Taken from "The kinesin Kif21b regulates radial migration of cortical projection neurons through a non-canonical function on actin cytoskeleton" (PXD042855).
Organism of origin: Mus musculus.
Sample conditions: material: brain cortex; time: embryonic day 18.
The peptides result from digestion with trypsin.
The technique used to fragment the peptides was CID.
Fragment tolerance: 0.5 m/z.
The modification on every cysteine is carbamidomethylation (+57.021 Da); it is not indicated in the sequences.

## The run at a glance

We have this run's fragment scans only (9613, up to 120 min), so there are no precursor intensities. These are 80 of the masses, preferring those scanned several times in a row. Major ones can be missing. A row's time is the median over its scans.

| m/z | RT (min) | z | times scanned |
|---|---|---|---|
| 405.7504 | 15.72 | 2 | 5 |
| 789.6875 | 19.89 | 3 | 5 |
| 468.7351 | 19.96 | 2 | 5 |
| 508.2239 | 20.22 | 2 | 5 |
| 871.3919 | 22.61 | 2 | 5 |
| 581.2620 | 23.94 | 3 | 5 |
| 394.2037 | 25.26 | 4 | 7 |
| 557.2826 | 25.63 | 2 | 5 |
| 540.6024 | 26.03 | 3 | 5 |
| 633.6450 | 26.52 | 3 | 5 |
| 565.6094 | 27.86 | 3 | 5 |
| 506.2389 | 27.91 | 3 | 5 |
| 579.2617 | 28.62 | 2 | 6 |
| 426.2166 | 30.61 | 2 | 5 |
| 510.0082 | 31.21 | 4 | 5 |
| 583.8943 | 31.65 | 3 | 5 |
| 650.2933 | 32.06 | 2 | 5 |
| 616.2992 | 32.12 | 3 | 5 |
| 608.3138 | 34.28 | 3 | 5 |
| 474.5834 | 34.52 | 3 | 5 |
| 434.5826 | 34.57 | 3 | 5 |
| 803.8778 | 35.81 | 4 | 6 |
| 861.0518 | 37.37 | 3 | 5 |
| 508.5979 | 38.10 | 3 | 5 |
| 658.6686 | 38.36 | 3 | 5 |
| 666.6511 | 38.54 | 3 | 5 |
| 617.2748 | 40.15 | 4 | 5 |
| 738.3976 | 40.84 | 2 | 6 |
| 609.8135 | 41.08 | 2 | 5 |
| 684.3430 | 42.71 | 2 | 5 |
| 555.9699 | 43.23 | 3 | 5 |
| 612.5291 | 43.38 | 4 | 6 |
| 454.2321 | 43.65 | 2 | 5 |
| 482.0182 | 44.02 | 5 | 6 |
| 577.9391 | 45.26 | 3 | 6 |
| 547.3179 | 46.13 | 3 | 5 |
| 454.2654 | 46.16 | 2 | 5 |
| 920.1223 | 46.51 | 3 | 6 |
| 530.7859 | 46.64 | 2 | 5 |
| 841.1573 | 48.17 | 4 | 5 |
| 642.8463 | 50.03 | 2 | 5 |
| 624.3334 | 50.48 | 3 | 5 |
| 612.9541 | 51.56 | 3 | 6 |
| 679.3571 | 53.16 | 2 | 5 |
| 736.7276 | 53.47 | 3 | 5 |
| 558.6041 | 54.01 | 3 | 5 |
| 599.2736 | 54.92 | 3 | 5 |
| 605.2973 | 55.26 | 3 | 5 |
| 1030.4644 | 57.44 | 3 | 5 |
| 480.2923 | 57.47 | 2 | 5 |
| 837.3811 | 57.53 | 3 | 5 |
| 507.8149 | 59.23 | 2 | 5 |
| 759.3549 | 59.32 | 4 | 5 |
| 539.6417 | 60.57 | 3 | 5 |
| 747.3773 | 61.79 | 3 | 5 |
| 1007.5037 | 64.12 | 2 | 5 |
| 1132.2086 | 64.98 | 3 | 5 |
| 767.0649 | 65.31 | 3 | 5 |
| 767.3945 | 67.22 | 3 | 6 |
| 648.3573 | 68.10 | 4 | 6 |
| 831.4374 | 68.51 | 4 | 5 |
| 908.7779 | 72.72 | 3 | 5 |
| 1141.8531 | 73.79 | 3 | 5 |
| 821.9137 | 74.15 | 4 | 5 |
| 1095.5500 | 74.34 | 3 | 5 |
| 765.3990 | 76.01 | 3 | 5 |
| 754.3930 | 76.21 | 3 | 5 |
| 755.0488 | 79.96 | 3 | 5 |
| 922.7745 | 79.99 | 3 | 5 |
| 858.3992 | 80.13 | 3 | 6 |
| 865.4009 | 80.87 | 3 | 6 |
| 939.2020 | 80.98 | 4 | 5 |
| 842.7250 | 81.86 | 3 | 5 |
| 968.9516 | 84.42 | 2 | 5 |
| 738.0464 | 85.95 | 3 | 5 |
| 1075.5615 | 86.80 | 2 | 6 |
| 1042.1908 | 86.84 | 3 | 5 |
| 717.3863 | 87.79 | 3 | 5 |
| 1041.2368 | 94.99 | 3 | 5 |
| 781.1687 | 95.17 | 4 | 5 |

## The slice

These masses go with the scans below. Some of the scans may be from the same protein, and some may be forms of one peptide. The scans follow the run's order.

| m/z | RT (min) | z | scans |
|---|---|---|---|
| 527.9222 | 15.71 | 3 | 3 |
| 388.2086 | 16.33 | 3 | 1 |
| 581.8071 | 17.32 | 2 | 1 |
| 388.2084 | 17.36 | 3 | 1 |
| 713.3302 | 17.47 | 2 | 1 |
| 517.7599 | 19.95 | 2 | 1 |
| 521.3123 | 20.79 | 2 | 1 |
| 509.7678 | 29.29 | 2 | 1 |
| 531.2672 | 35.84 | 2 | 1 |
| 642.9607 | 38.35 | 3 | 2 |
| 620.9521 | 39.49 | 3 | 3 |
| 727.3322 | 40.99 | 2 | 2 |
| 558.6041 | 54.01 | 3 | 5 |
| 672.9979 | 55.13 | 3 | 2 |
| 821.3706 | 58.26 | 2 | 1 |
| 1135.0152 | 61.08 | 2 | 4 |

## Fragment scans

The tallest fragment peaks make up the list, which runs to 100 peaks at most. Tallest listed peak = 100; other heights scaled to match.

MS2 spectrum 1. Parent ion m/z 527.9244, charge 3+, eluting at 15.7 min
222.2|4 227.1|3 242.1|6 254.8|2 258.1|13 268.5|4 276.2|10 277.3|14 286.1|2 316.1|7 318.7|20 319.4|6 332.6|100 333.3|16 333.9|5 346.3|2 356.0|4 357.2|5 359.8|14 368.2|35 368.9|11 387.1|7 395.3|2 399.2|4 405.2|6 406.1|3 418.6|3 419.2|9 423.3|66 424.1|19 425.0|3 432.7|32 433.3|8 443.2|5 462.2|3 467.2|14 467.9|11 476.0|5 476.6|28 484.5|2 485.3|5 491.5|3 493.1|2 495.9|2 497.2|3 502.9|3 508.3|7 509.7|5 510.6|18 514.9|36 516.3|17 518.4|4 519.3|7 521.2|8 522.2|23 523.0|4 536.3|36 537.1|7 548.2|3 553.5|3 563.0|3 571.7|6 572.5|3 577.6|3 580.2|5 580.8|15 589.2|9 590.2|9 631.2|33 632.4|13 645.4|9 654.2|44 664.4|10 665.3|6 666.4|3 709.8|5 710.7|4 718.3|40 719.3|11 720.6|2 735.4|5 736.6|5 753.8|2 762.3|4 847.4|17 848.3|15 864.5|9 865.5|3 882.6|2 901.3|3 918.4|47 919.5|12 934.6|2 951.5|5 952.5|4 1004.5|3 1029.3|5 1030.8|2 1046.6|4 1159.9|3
Leading candidate: REHLQAESPEEEK, 0.99
From: Kinesin-like protein KIF21B (Kif21b, Q9QXL1)
Annotated peaks:
| m/z | ion |
|---|---|
| 258.1 | a2 or y2-H2O |
| 276.2 | y2 |
| 286.1 | b2 |
| 332.6 | b5 2+ |
| 359.8 | y6 2+ |
| 368.2 | b6 2+ |
| 395.3 | a3 |
| 423.3 | b3 |
| 424.1 | b3 13C |
| 432.7 | b7 2+ |
| 467.2 | b8-H2O 2+ |
| 514.9 | y9-H2O 2+ |
| 519.3 | b4-NH3 |
| 522.2 | prec-H2O 3+ |
| 536.3 | b4 |
| 537.1 | b4 13C |
| 589.2 | b10 2+ |
| 631.2 | y5 |
| 654.2 | b11 2+ |
| 664.4 | b5 |
| 665.3 | b5 13C |
| 718.3 | y6 or b12 2+ |
| 735.4 | b6 |
| 847.4 | y7 |
| 864.5 | b7 |
| 865.5 | b7 13C |
| 918.4 | y8 |
| 919.5 | y8 13C |
| 951.5 | b8 |

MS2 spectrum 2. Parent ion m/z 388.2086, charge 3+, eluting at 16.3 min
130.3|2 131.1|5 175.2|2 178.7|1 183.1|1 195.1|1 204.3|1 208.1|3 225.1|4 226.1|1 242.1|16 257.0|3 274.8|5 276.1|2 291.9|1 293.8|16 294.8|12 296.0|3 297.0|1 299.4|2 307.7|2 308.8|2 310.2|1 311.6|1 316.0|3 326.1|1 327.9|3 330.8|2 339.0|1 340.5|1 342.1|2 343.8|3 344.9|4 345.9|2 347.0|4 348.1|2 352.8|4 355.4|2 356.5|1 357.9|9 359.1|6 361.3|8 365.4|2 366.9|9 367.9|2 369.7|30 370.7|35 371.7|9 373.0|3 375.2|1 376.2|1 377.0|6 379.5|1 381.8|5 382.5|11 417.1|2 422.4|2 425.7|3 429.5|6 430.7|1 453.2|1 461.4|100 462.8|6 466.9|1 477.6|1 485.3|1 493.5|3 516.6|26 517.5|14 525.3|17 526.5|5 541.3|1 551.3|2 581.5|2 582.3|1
Leading candidate: LQAEVAEM[Oxidation]KK, 0.99
From: Kinesin-like protein KIF21B (Kif21b, Q9QXL1)
Annotated peaks:
| m/z | ion |
|---|---|
| 225.1 | b2-NH3 |
| 242.1 | b2 |
| 361.3 | y6 2+ |
| 382.5 | prec-H2O 3+ |
| 461.4 | y8 2+ |
| 525.3 | y9 2+ |

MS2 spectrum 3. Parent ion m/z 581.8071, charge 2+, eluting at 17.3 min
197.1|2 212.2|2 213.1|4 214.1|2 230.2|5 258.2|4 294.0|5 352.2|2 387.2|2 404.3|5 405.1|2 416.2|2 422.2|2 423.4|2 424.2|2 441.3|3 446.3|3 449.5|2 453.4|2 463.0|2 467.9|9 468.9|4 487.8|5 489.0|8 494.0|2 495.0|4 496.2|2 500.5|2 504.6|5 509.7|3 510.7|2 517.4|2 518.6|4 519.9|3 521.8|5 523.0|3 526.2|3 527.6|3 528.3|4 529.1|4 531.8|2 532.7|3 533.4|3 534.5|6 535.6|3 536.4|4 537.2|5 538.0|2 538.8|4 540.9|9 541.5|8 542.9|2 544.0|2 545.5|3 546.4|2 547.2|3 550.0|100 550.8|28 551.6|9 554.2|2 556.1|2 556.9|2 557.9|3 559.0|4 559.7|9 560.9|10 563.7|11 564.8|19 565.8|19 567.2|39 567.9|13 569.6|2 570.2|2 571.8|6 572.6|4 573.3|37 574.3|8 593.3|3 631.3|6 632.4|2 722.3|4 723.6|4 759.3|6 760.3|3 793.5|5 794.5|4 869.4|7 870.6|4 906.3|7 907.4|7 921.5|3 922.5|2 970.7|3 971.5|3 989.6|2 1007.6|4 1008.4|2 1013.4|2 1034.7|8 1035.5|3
Leading candidate: KLQAEVAEM[Oxidation]K, 0.90
From: Kinesin-like protein KIF21B (Kif21b, Q9QXL1)
Annotated peaks:
| m/z | ion |
|---|---|
| 294.0 | y2 |
| 352.2 | b3-H2O |
| 441.3 | b4 |
| 570.2 | b5 |
| 593.3 | y5 |
| 869.4 | b8 |
| 921.5 | y8 |
| 922.5 | y8 13C |

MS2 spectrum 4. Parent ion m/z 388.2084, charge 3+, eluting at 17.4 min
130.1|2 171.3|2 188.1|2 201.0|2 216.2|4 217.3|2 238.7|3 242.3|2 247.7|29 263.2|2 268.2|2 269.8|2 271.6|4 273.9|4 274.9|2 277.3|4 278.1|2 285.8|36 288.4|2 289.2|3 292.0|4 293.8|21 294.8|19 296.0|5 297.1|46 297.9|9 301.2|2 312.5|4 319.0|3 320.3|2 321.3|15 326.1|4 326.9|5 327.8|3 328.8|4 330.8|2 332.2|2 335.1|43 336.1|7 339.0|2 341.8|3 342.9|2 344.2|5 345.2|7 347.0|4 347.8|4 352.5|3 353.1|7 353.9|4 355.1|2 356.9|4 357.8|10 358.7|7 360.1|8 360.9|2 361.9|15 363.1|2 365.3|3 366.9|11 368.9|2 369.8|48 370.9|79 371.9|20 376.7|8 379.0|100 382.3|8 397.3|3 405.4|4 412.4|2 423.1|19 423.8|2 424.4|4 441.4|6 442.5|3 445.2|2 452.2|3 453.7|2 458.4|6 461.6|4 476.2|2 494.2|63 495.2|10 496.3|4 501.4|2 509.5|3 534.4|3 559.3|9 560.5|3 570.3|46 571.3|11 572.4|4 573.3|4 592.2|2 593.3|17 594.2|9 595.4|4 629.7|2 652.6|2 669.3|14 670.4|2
Leading candidate: KLQAEVAEM[Oxidation]K, 0.99
From: Kinesin-like protein KIF21B (Kif21b, Q9QXL1)
Annotated peaks:
| m/z | ion |
|---|---|
| 247.7 | y4 2+ |
| 285.8 | b5 2+ |
| 297.1 | y5 2+ |
| 335.1 | b6 2+ |
| 361.9 | y6 2+ or b7-H2O 2+ |
| 370.9 | b7 2+ |
| 423.1 | y3 |
| 494.2 | y4 |
| 495.2 | y4 13C |
| 570.3 | b5 |
| 571.3 | b5 13C |
| 593.3 | y5 |
| 594.2 | y5 13C |
| 669.3 | b6 |
| 670.4 | b6 13C |

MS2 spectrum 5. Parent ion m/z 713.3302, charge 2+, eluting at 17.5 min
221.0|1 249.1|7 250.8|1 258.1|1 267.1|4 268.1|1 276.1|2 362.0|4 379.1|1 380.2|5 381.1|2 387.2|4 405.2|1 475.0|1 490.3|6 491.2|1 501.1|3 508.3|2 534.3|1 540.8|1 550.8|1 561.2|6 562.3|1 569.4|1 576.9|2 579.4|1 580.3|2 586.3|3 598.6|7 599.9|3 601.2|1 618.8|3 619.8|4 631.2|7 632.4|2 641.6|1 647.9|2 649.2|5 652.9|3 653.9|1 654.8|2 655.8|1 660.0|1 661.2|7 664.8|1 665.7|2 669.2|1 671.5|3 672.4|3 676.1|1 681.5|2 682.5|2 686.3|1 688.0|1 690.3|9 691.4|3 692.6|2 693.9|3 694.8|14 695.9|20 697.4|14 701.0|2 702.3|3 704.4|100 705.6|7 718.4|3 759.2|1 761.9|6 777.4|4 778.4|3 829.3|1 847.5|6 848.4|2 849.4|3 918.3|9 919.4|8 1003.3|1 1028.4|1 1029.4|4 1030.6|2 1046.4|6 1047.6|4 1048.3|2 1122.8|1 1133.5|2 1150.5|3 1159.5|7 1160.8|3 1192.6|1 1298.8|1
Against scan 1, the neutral mass is about 156.11 Da lighter. Recurring here: that scan's y5, y7 and y8. Moved by the same mass: scan 1's b3 to 267.1 (b2 here), b4 to 380.2 (b3 here), b5 to 508.3 (b4 here).
Leading candidate: EHLQAESPEEEK, 0.99
From: Kinesin-like protein KIF21B (Kif21b, Q9QXL1)
Annotated peaks:
| m/z | ion |
|---|---|
| 249.1 | b2-H2O |
| 267.1 | b2 |
| 380.2 | b3 |
| 387.2 | y3-H2O |
| 490.3 | b4-H2O |
| 508.3 | b4 |
| 561.2 | b5-H2O |
| 580.3 | y10 2+ |
| 631.2 | y5 |
| 632.4 | y5 13C |
| 690.3 | b6-H2O |
| 704.4 | prec-H2O 2+ |
| 718.4 | y6 |
| 777.4 | b7-H2O |
| 847.5 | y7 |
| 848.4 | y7 13C |
| 918.3 | y8 |
| 1029.4 | y9-NH3 |
| 1030.6 | y9-NH3 13C |
| 1046.4 | y9 |
| 1047.6 | y9 13C |
| 1133.5 | b10-NH3 |
| 1150.5 | b10 |
| 1159.5 | y10 |

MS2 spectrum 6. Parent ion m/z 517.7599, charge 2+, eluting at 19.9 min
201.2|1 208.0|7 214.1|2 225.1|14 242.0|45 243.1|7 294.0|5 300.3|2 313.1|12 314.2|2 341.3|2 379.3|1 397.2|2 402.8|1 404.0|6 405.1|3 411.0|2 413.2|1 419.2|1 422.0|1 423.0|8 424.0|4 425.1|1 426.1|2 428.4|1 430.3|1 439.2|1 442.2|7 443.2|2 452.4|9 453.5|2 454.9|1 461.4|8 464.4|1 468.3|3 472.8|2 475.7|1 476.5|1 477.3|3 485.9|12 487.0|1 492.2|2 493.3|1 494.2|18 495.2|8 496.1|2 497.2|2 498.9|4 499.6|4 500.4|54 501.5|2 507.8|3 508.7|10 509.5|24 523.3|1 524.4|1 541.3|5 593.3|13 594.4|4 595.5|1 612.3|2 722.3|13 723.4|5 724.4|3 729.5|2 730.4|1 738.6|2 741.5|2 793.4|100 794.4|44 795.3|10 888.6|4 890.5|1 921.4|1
Relative to scan 3, this peptide measures about 128.09 Da lighter. Shared peaks include that scan's y2 and y5. Moved by the same mass: scan 3's b4 to 313.1 (b3 here), b5 to 442.2 (b4 here), y8 to 793.4 (y7 here).
Leading candidate: LQAEVAEM[Oxidation]K, 0.99
From: Kinesin-like protein KIF21B (Kif21b, Q9QXL1)
Annotated peaks:
| m/z | ion |
|---|---|
| 225.1 | b2-NH3 |
| 242.0 | b2 |
| 294.0 | y2 |
| 313.1 | b3 |
| 397.2 | y7 2+ |
| 423.0 | y3 |
| 442.2 | b4 |
| 443.2 | b4 13C |
| 452.4 | y8-H2O 2+ |
| 461.4 | y8 2+ |
| 494.2 | y4 |
| 495.2 | y4 13C |
| 508.7 | prec-H2O 2+ |
| 509.5 | prec-NH3 2+ |
| 541.3 | b5 |
| 593.3 | y5 |
| 612.3 | b6 |
| 722.3 | y6 |
| 793.4 | y7 |
| 794.4 | y7 13C |

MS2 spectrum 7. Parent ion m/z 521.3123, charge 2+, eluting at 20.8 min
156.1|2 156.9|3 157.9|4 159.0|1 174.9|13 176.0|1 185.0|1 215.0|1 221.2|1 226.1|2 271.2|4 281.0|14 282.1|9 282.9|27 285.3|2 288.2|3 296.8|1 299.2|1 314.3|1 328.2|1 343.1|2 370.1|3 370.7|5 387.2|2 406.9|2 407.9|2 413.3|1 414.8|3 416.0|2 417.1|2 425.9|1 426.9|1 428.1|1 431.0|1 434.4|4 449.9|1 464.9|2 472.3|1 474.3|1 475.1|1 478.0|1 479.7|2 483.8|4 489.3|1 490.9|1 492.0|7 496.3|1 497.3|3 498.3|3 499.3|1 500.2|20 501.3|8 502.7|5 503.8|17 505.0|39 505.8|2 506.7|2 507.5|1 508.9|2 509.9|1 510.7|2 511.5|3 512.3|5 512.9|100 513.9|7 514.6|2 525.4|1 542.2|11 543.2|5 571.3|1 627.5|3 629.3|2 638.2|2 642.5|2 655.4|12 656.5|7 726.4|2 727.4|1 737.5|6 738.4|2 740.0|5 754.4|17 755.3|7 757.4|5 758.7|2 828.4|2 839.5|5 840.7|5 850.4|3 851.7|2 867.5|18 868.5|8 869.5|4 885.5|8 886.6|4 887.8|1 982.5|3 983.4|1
Leading candidate: RQQEIVLR, 0.99
From: Kinesin-like protein KIF21B (Kif21b, Q9QXL1)
Annotated peaks:
| m/z | ion |
|---|---|
| 174.9 | y1 |
| 288.2 | y2 |
| 500.2 | y4 |
| 501.3 | y4 13C |
| 512.3 | prec-H2O 2+ |
| 542.2 | b4 |
| 543.2 | b4 13C |
| 629.3 | y5 |
| 655.4 | b5 |
| 656.5 | b5 13C |
| 726.4 | a6 |
| 754.4 | b6 |
| 755.3 | b6 13C |
| 757.4 | y6 |
| 839.5 | a7 |
| 850.4 | b7-NH3 |
| 867.5 | b7 |
| 868.5 | b7 13C |
| 885.5 | y7 |
| 886.6 | y7 13C |

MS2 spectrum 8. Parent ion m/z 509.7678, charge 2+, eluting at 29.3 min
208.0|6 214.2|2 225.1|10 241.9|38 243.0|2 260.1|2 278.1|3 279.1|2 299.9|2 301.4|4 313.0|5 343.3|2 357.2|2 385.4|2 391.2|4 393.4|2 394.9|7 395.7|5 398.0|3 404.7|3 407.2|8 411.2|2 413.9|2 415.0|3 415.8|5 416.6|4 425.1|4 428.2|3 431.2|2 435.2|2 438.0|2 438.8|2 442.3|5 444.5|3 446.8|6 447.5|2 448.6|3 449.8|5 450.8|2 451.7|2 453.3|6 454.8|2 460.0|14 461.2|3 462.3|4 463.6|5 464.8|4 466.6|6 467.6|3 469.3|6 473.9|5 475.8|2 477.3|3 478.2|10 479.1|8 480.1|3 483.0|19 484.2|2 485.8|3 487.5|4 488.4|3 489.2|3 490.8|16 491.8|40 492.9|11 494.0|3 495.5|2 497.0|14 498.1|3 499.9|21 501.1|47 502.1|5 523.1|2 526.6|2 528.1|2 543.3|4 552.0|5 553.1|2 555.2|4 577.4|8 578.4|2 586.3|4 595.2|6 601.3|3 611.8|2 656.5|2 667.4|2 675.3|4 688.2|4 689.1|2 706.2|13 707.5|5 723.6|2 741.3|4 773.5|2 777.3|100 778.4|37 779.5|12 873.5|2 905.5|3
Compared with scan 6, the neutral mass is about 15.98 Da lighter. The peaks in common include that scan's b2 and b4. Moved by the same mass: scan 6's y2 to 278.1, y3 to 407.2, y4 to 478.2, y5 to 577.4, y6 to 706.2.
Leading candidate: LQAEVAEMK, 0.99
From: Kinesin-like protein KIF21B (Kif21b, Q9QXL1)
Annotated peaks:
| m/z | ion |
|---|---|
| 225.1 | b2-NH3 |
| 241.9 | b2 |
| 278.1 | y2 |
| 407.2 | y3 |
| 442.3 | b4 |
| 478.2 | y4 |
| 501.1 | prec-H2O 2+ |
| 577.4 | y5 |
| 578.4 | y5 13C |
| 706.2 | y6 |
| 741.3 | b7 |
| 777.3 | y7 |
| 778.4 | y7 13C |
| 905.5 | y8 |

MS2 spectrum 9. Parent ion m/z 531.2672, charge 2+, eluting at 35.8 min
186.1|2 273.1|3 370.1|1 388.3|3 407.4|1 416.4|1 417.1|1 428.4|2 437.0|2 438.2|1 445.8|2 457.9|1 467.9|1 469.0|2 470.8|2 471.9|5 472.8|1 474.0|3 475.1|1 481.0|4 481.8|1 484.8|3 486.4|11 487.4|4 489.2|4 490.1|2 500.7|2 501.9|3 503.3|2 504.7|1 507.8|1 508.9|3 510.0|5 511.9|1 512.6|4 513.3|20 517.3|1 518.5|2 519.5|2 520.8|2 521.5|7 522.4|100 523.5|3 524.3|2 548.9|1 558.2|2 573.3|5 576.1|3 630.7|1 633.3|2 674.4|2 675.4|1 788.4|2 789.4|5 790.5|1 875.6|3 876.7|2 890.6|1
Leading candidate: [Carbamyl]-GATDTSPLTR, 0.85
From: Kinesin-like protein KIF21B (Kif21b, Q9QXL1)
Annotated peaks:
| m/z | ion |
|---|---|
| 273.1 | b3 |
| 445.8 | y8 2+ |
| 486.4 | y4 |
| 487.4 | y4 13C |
| 489.2 | b5 |
| 522.4 | prec-H2O 2+ |
| 573.3 | y5 |
| 576.1 | b6 |
| 674.4 | y6 |
| 675.4 | y6 13C |
| 789.4 | y7 |
| 790.5 | y7 13C |

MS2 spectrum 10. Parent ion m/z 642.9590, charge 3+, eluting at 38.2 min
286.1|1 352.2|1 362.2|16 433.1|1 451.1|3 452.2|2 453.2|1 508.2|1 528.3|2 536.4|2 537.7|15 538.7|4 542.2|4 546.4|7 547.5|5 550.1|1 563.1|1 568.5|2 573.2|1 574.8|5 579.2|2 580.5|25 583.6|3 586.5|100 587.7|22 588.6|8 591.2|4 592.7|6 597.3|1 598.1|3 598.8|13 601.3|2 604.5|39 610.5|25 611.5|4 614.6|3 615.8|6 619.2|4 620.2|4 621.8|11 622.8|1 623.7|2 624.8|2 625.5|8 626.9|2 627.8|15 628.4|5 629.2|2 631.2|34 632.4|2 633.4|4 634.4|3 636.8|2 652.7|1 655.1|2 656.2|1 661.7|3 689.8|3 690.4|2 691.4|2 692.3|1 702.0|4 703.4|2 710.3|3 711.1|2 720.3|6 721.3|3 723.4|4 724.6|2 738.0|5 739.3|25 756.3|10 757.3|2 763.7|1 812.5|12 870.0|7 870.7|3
Leading candidate: STDM[Oxidation]GFTPPSS[Phospho]PPTRPR, 0.75; alternatively STDM[Oxidation]GFTPPS[Phospho]SPPTRPR, 0.20
From: Kinesin-like protein KIF21B (Kif21b, Q9QXL1)
Annotated peaks for the leading candidate:
| m/z | ion |
|---|---|
| 362.2 | y6 2+ |
| 451.1 | b4 |
| 537.7 | y9 2+ or y10-H3PO4 2+ |
| 580.5 | y15 3+ |
| 586.5 | y10 2+ |
| 610.5 | prec-H3PO4 3+ |
| 627.8 | y11-H2O 2+ |
| 655.1 | b6 |
| 710.3 | y12 2+ |
| 723.4 | y6 |
| 756.3 | b7 |
| 757.3 | b7 13C |
| 812.5 | y14 2+ |
| 870.0 | y15 2+ |

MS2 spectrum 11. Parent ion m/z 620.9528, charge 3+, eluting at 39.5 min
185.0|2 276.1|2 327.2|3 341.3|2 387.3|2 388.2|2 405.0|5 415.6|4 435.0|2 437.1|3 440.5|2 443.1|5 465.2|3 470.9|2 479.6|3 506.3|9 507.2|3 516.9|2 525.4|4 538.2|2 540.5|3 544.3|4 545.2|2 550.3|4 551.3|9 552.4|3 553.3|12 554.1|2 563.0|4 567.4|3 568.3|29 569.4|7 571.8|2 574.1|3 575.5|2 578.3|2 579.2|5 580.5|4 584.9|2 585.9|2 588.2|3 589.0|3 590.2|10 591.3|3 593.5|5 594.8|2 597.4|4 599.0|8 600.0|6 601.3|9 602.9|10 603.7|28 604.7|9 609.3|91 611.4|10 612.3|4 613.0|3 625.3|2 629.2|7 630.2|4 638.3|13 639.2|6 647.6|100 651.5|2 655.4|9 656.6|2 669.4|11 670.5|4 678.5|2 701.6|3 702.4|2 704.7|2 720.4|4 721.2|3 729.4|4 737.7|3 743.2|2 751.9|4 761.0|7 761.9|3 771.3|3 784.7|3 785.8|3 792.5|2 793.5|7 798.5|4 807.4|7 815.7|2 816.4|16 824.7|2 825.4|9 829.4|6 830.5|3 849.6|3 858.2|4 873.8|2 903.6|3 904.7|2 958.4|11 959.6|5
Leading candidate: VLQNLSTM[Oxidation]ECYTEEK, 0.99
From: Kinesin-like protein KIF21B (Kif21b, Q9QXL1)
Annotated peaks:
| m/z | ion |
|---|---|
| 276.1 | y2 |
| 506.3 | y4 |
| 507.2 | y4 13C |
| 550.3 | b5-H2O |
| 551.3 | b5-NH3 |
| 552.4 | b5-NH3 13C |
| 553.3 | y8 2+ |
| 568.3 | b5 |
| 569.4 | b5 13C |
| 603.7 | y9 2+ |
| 638.3 | y10-H2O 2+ or b6-NH3 |
| 647.6 | y10 2+ |
| 655.4 | b6 |
| 656.6 | b6 13C |
| 669.4 | y5 |
| 670.5 | y5 13C |
| 829.4 | y6 |
| 830.5 | y6 13C |
| 958.4 | y7 |
| 959.6 | y7 13C |

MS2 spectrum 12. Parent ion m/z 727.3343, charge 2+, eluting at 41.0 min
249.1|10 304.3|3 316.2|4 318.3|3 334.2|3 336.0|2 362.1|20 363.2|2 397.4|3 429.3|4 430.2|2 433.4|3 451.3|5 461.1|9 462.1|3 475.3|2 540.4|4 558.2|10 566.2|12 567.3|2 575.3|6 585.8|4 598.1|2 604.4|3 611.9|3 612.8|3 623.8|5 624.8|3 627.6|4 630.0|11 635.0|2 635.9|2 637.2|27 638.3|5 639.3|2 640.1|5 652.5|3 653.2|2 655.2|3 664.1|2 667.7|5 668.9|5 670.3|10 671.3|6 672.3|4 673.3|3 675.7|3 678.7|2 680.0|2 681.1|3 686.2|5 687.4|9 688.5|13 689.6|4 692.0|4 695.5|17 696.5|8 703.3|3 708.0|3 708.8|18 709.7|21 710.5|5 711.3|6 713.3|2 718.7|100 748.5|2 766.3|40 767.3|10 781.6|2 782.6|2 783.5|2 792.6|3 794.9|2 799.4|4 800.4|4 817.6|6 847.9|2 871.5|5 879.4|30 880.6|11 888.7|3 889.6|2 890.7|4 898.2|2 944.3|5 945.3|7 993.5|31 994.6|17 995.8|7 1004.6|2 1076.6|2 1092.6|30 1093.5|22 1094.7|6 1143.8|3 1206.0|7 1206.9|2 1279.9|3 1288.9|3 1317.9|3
Leading candidate: M[Oxidation]TIVNLEADM[Oxidation]ER, 0.99
From: Kinesin-like protein KIF21B (Kif21b, Q9QXL1)
Annotated peaks:
| m/z | ion |
|---|---|
| 249.1 | b2 |
| 334.2 | a3 |
| 362.1 | b3 |
| 363.2 | b3 13C |
| 451.3 | y3 |
| 461.1 | b4 |
| 462.1 | b4 13C |
| 558.2 | b5-NH3 |
| 566.2 | y4 |
| 567.3 | y4 13C |
| 575.3 | b5 |
| 637.2 | y5 |
| 638.3 | y5 13C |
| 670.3 | b6-H2O |
| 688.5 | b6 |
| 689.6 | b6 13C |
| 718.7 | prec-H2O 2+ |
| 766.3 | y6 |
| 767.3 | y6 13C |
| 799.4 | b7-H2O |
| 800.4 | b7-NH3 |
| 817.6 | b7 |
| 871.5 | b8-NH3 |
| 879.4 | y7 |
| 993.5 | y8 |
| 994.6 | y8 13C |
| 1092.6 | y9 |
| 1093.5 | y9 13C |

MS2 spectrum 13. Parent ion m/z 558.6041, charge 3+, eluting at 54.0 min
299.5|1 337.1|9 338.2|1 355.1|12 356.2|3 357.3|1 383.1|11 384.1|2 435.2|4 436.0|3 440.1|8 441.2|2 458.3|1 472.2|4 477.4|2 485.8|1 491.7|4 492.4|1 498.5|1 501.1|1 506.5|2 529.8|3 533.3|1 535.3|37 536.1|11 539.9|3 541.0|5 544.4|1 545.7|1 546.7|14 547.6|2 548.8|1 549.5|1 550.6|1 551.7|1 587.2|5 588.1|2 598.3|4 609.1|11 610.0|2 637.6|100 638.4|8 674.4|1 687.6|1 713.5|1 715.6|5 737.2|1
Leading candidate: EDGVGFSIRDPYYR, 0.99
From: Kinesin-like protein KIF21B (Kif21b, Q9QXL1)
Annotated peaks:
| m/z | ion |
|---|---|
| 383.1 | b4-H2O |
| 384.1 | b4-H2O 13C |
| 435.2 | y6 2+ |
| 440.1 | b5-H2O |
| 441.2 | b5-H2O 13C |
| 491.7 | y7 2+ |
| 529.8 | b10-H2O 2+ |
| 535.3 | y8 2+ |
| 598.3 | y4 |
| 609.1 | y9 2+ |
| 637.6 | y10 2+ |
| 715.6 | y12 2+ |

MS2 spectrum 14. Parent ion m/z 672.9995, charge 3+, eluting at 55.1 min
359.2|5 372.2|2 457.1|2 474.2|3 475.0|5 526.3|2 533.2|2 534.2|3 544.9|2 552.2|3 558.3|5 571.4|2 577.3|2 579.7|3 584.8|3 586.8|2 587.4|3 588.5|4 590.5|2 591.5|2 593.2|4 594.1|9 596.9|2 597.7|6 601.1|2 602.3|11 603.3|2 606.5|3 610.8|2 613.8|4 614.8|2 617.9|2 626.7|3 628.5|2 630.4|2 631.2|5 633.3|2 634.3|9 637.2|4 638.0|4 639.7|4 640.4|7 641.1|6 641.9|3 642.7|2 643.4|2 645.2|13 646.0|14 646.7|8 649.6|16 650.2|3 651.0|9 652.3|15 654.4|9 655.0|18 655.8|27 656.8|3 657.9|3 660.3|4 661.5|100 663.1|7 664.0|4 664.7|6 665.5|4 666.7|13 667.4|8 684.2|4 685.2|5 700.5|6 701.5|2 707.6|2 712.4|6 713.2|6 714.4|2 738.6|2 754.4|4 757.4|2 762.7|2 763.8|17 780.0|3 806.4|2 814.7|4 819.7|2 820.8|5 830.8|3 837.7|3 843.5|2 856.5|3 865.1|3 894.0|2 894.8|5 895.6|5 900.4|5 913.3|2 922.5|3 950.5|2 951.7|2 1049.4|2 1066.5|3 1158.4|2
Leading candidate: QTDM[Oxidation]TGSSQNHLLLDALR selected as M+1, 0.90
From: Kinesin-like protein KIF21B (Kif21b, Q9QXL1)
Annotated peaks:
| m/z | ion |
|---|---|
| 359.2 | y3 |
| 587.4 | y5 |
| 593.2 | b5 |
| 602.3 | b11 2+ |
| 650.2 | b6 |
| 666.7 | prec-H2O 3+ |
| 700.5 | y6 |
| 701.5 | y6 13C |
| 1066.5 | b10 |

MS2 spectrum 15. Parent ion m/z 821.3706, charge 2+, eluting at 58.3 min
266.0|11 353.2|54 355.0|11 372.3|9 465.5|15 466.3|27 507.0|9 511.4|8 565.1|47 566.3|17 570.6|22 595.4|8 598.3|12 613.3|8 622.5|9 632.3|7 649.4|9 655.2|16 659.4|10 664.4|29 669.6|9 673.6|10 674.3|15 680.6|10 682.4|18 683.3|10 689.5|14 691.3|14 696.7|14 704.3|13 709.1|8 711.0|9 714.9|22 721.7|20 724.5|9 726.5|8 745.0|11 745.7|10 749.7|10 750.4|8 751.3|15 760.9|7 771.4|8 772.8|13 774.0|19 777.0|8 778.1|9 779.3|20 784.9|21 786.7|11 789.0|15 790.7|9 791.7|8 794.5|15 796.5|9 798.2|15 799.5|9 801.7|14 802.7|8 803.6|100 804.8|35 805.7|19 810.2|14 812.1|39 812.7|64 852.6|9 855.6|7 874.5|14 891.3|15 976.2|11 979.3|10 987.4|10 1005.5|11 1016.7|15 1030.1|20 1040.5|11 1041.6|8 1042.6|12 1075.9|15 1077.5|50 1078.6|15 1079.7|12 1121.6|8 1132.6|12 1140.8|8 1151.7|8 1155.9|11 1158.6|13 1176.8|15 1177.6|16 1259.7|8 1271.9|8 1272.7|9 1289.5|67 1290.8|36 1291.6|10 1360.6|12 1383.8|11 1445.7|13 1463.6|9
Leading candidate: EELDSTDTSVVISSC, 0.99
From: Kinesin-like protein KIF21B (Kif21b, Q9QXL1)
Annotated peaks:
| m/z | ion |
|---|---|
| 266.0 | y2 |
| 353.2 | y3 |
| 372.3 | b3 |
| 466.3 | y4 |
| 565.1 | y5 |
| 566.3 | y5 13C |
| 664.4 | y6 |
| 751.3 | y7 |
| 812.7 | prec-H2O 2+ |
| 852.6 | y8 |
| 891.3 | b8 |
| 1077.5 | b10 |
| 1078.6 | b10 13C |
| 1158.6 | b11-H2O |
| 1289.5 | b12 |
| 1383.8 | y13 |
| 1445.7 | b14-H2O |
| 1463.6 | b14 |

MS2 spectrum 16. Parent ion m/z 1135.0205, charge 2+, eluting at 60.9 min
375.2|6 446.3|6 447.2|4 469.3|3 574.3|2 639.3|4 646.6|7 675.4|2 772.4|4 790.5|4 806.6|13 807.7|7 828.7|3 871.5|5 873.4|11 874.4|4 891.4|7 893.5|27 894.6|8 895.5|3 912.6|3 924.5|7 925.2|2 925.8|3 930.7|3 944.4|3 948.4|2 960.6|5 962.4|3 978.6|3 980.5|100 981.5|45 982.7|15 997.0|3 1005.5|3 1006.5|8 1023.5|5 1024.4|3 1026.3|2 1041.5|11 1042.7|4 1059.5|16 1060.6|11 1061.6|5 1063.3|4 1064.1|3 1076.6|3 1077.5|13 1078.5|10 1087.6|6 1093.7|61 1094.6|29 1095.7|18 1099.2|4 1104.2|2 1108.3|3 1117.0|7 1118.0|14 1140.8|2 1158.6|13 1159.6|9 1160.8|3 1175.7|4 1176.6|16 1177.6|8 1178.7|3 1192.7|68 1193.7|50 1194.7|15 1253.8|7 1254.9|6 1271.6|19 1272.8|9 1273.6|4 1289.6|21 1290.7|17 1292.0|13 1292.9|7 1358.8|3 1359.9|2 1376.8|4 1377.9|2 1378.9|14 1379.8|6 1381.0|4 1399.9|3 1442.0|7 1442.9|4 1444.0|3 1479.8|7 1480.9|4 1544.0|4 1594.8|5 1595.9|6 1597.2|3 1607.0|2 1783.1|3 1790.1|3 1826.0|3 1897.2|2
Compared with scan 15, this peptide measures about 627.30 Da heavier. Recurring here: scan 15's b8, b10 and b12. Shifted by that mass: that scan's y2 to 893.5 (y8 here), y3 to 980.5 (y9 here), y4 to 1093.7 (y10 here), y5 to 1192.7 (y11 here), y7 to 1378.9 (y13 here).
Leading candidate: EELDSTDTSVVISSCSLAEAR, 0.99
From: Kinesin-like protein KIF21B (Kif21b, Q9QXL1)
Annotated peaks:
| m/z | ion |
|---|---|
| 375.2 | y3 |
| 446.3 | y4 |
| 469.3 | b4-H2O |
| 574.3 | b5 |
| 675.4 | b6 |
| 772.4 | b7-H2O |
| 790.5 | b7 |
| 806.6 | y7 |
| 807.7 | y7 13C |
| 873.4 | b8-H2O |
| 891.4 | b8 |
| 893.5 | y8 |
| 894.6 | y8 13C |
| 960.6 | b9-H2O |
| 978.6 | b9 |
| 980.5 | y9 |
| 981.5 | y9 13C |
| 1059.5 | b10-H2O |
| 1060.6 | b10-H2O 13C |
| 1076.6 | y10-NH3 |
| 1077.5 | b10 |
| 1078.5 | b10 13C |
| 1093.7 | y10 |
| 1094.6 | y10 13C |
| 1158.6 | b11-H2O |
| 1159.6 | b11-H2O 13C |
| 1175.7 | y11-NH3 |
| 1176.6 | b11 |
| 1177.6 | b11 13C |
| 1192.7 | y11 |
| 1193.7 | y11 13C |
| 1271.6 | b12-H2O |
| 1272.8 | b12-H2O 13C |
| 1289.6 | b12 |
| 1290.7 | b12 13C |
| 1376.8 | b13 |
| 1377.9 | b13 13C |
| 1378.9 | y13 |
| 1379.8 | y13 13C |
| 1479.8 | y14 |
| 1480.9 | y14 13C |
| 1594.8 | y15 |
| 1783.1 | y17 |

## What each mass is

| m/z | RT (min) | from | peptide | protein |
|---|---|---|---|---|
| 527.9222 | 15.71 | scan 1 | REHLQAESPEEEK | Kif21b |
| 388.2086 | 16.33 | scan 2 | LQAEVAEM[Oxidation]KK | Kif21b |
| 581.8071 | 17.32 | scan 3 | KLQAEVAEM[Oxidation]K | Kif21b |
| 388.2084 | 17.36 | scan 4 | KLQAEVAEM[Oxidation]K | Kif21b |
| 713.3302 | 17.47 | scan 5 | EHLQAESPEEEK | Kif21b |
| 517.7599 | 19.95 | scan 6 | LQAEVAEM[Oxidation]K | Kif21b |
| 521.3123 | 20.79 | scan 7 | RQQEIVLR | Kif21b |
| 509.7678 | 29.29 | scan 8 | LQAEVAEMK | Kif21b |
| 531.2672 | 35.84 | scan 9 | [Carbamyl]-GATDTSPLTR | Kif21b |
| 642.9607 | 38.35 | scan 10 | STDM[Oxidation]GFTPPSS[Phospho]PPTRPR (site uncertain) | Kif21b |
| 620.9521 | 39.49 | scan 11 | VLQNLSTM[Oxidation]ECYTEEK | Kif21b |
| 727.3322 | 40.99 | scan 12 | M[Oxidation]TIVNLEADM[Oxidation]ER | Kif21b |
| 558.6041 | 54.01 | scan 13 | EDGVGFSIRDPYYR | Kif21b |
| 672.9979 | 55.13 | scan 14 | QTDM[Oxidation]TGSSQNHLLLDALR selected as M+1 | Kif21b |
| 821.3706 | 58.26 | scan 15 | EELDSTDTSVVISSC | Kif21b |
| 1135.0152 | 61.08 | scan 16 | EELDSTDTSVVISSCSLAEAR | Kif21b |

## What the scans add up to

- Scans 1, 2, 3, 4, 5, 6, 7, 8, 9, 10, 11, 12, 13, 14, 15 and 16: 14 peptides of Kinesin-like protein KIF21B (Kif21b, Q9QXL1). These scans cover residues 689-703, 748-758, 807-814, 932-943, 962-974, 1012-1032, 1065-1082, 1177-1190, 1212-1221 and 1233-1249 of its 1668 residues.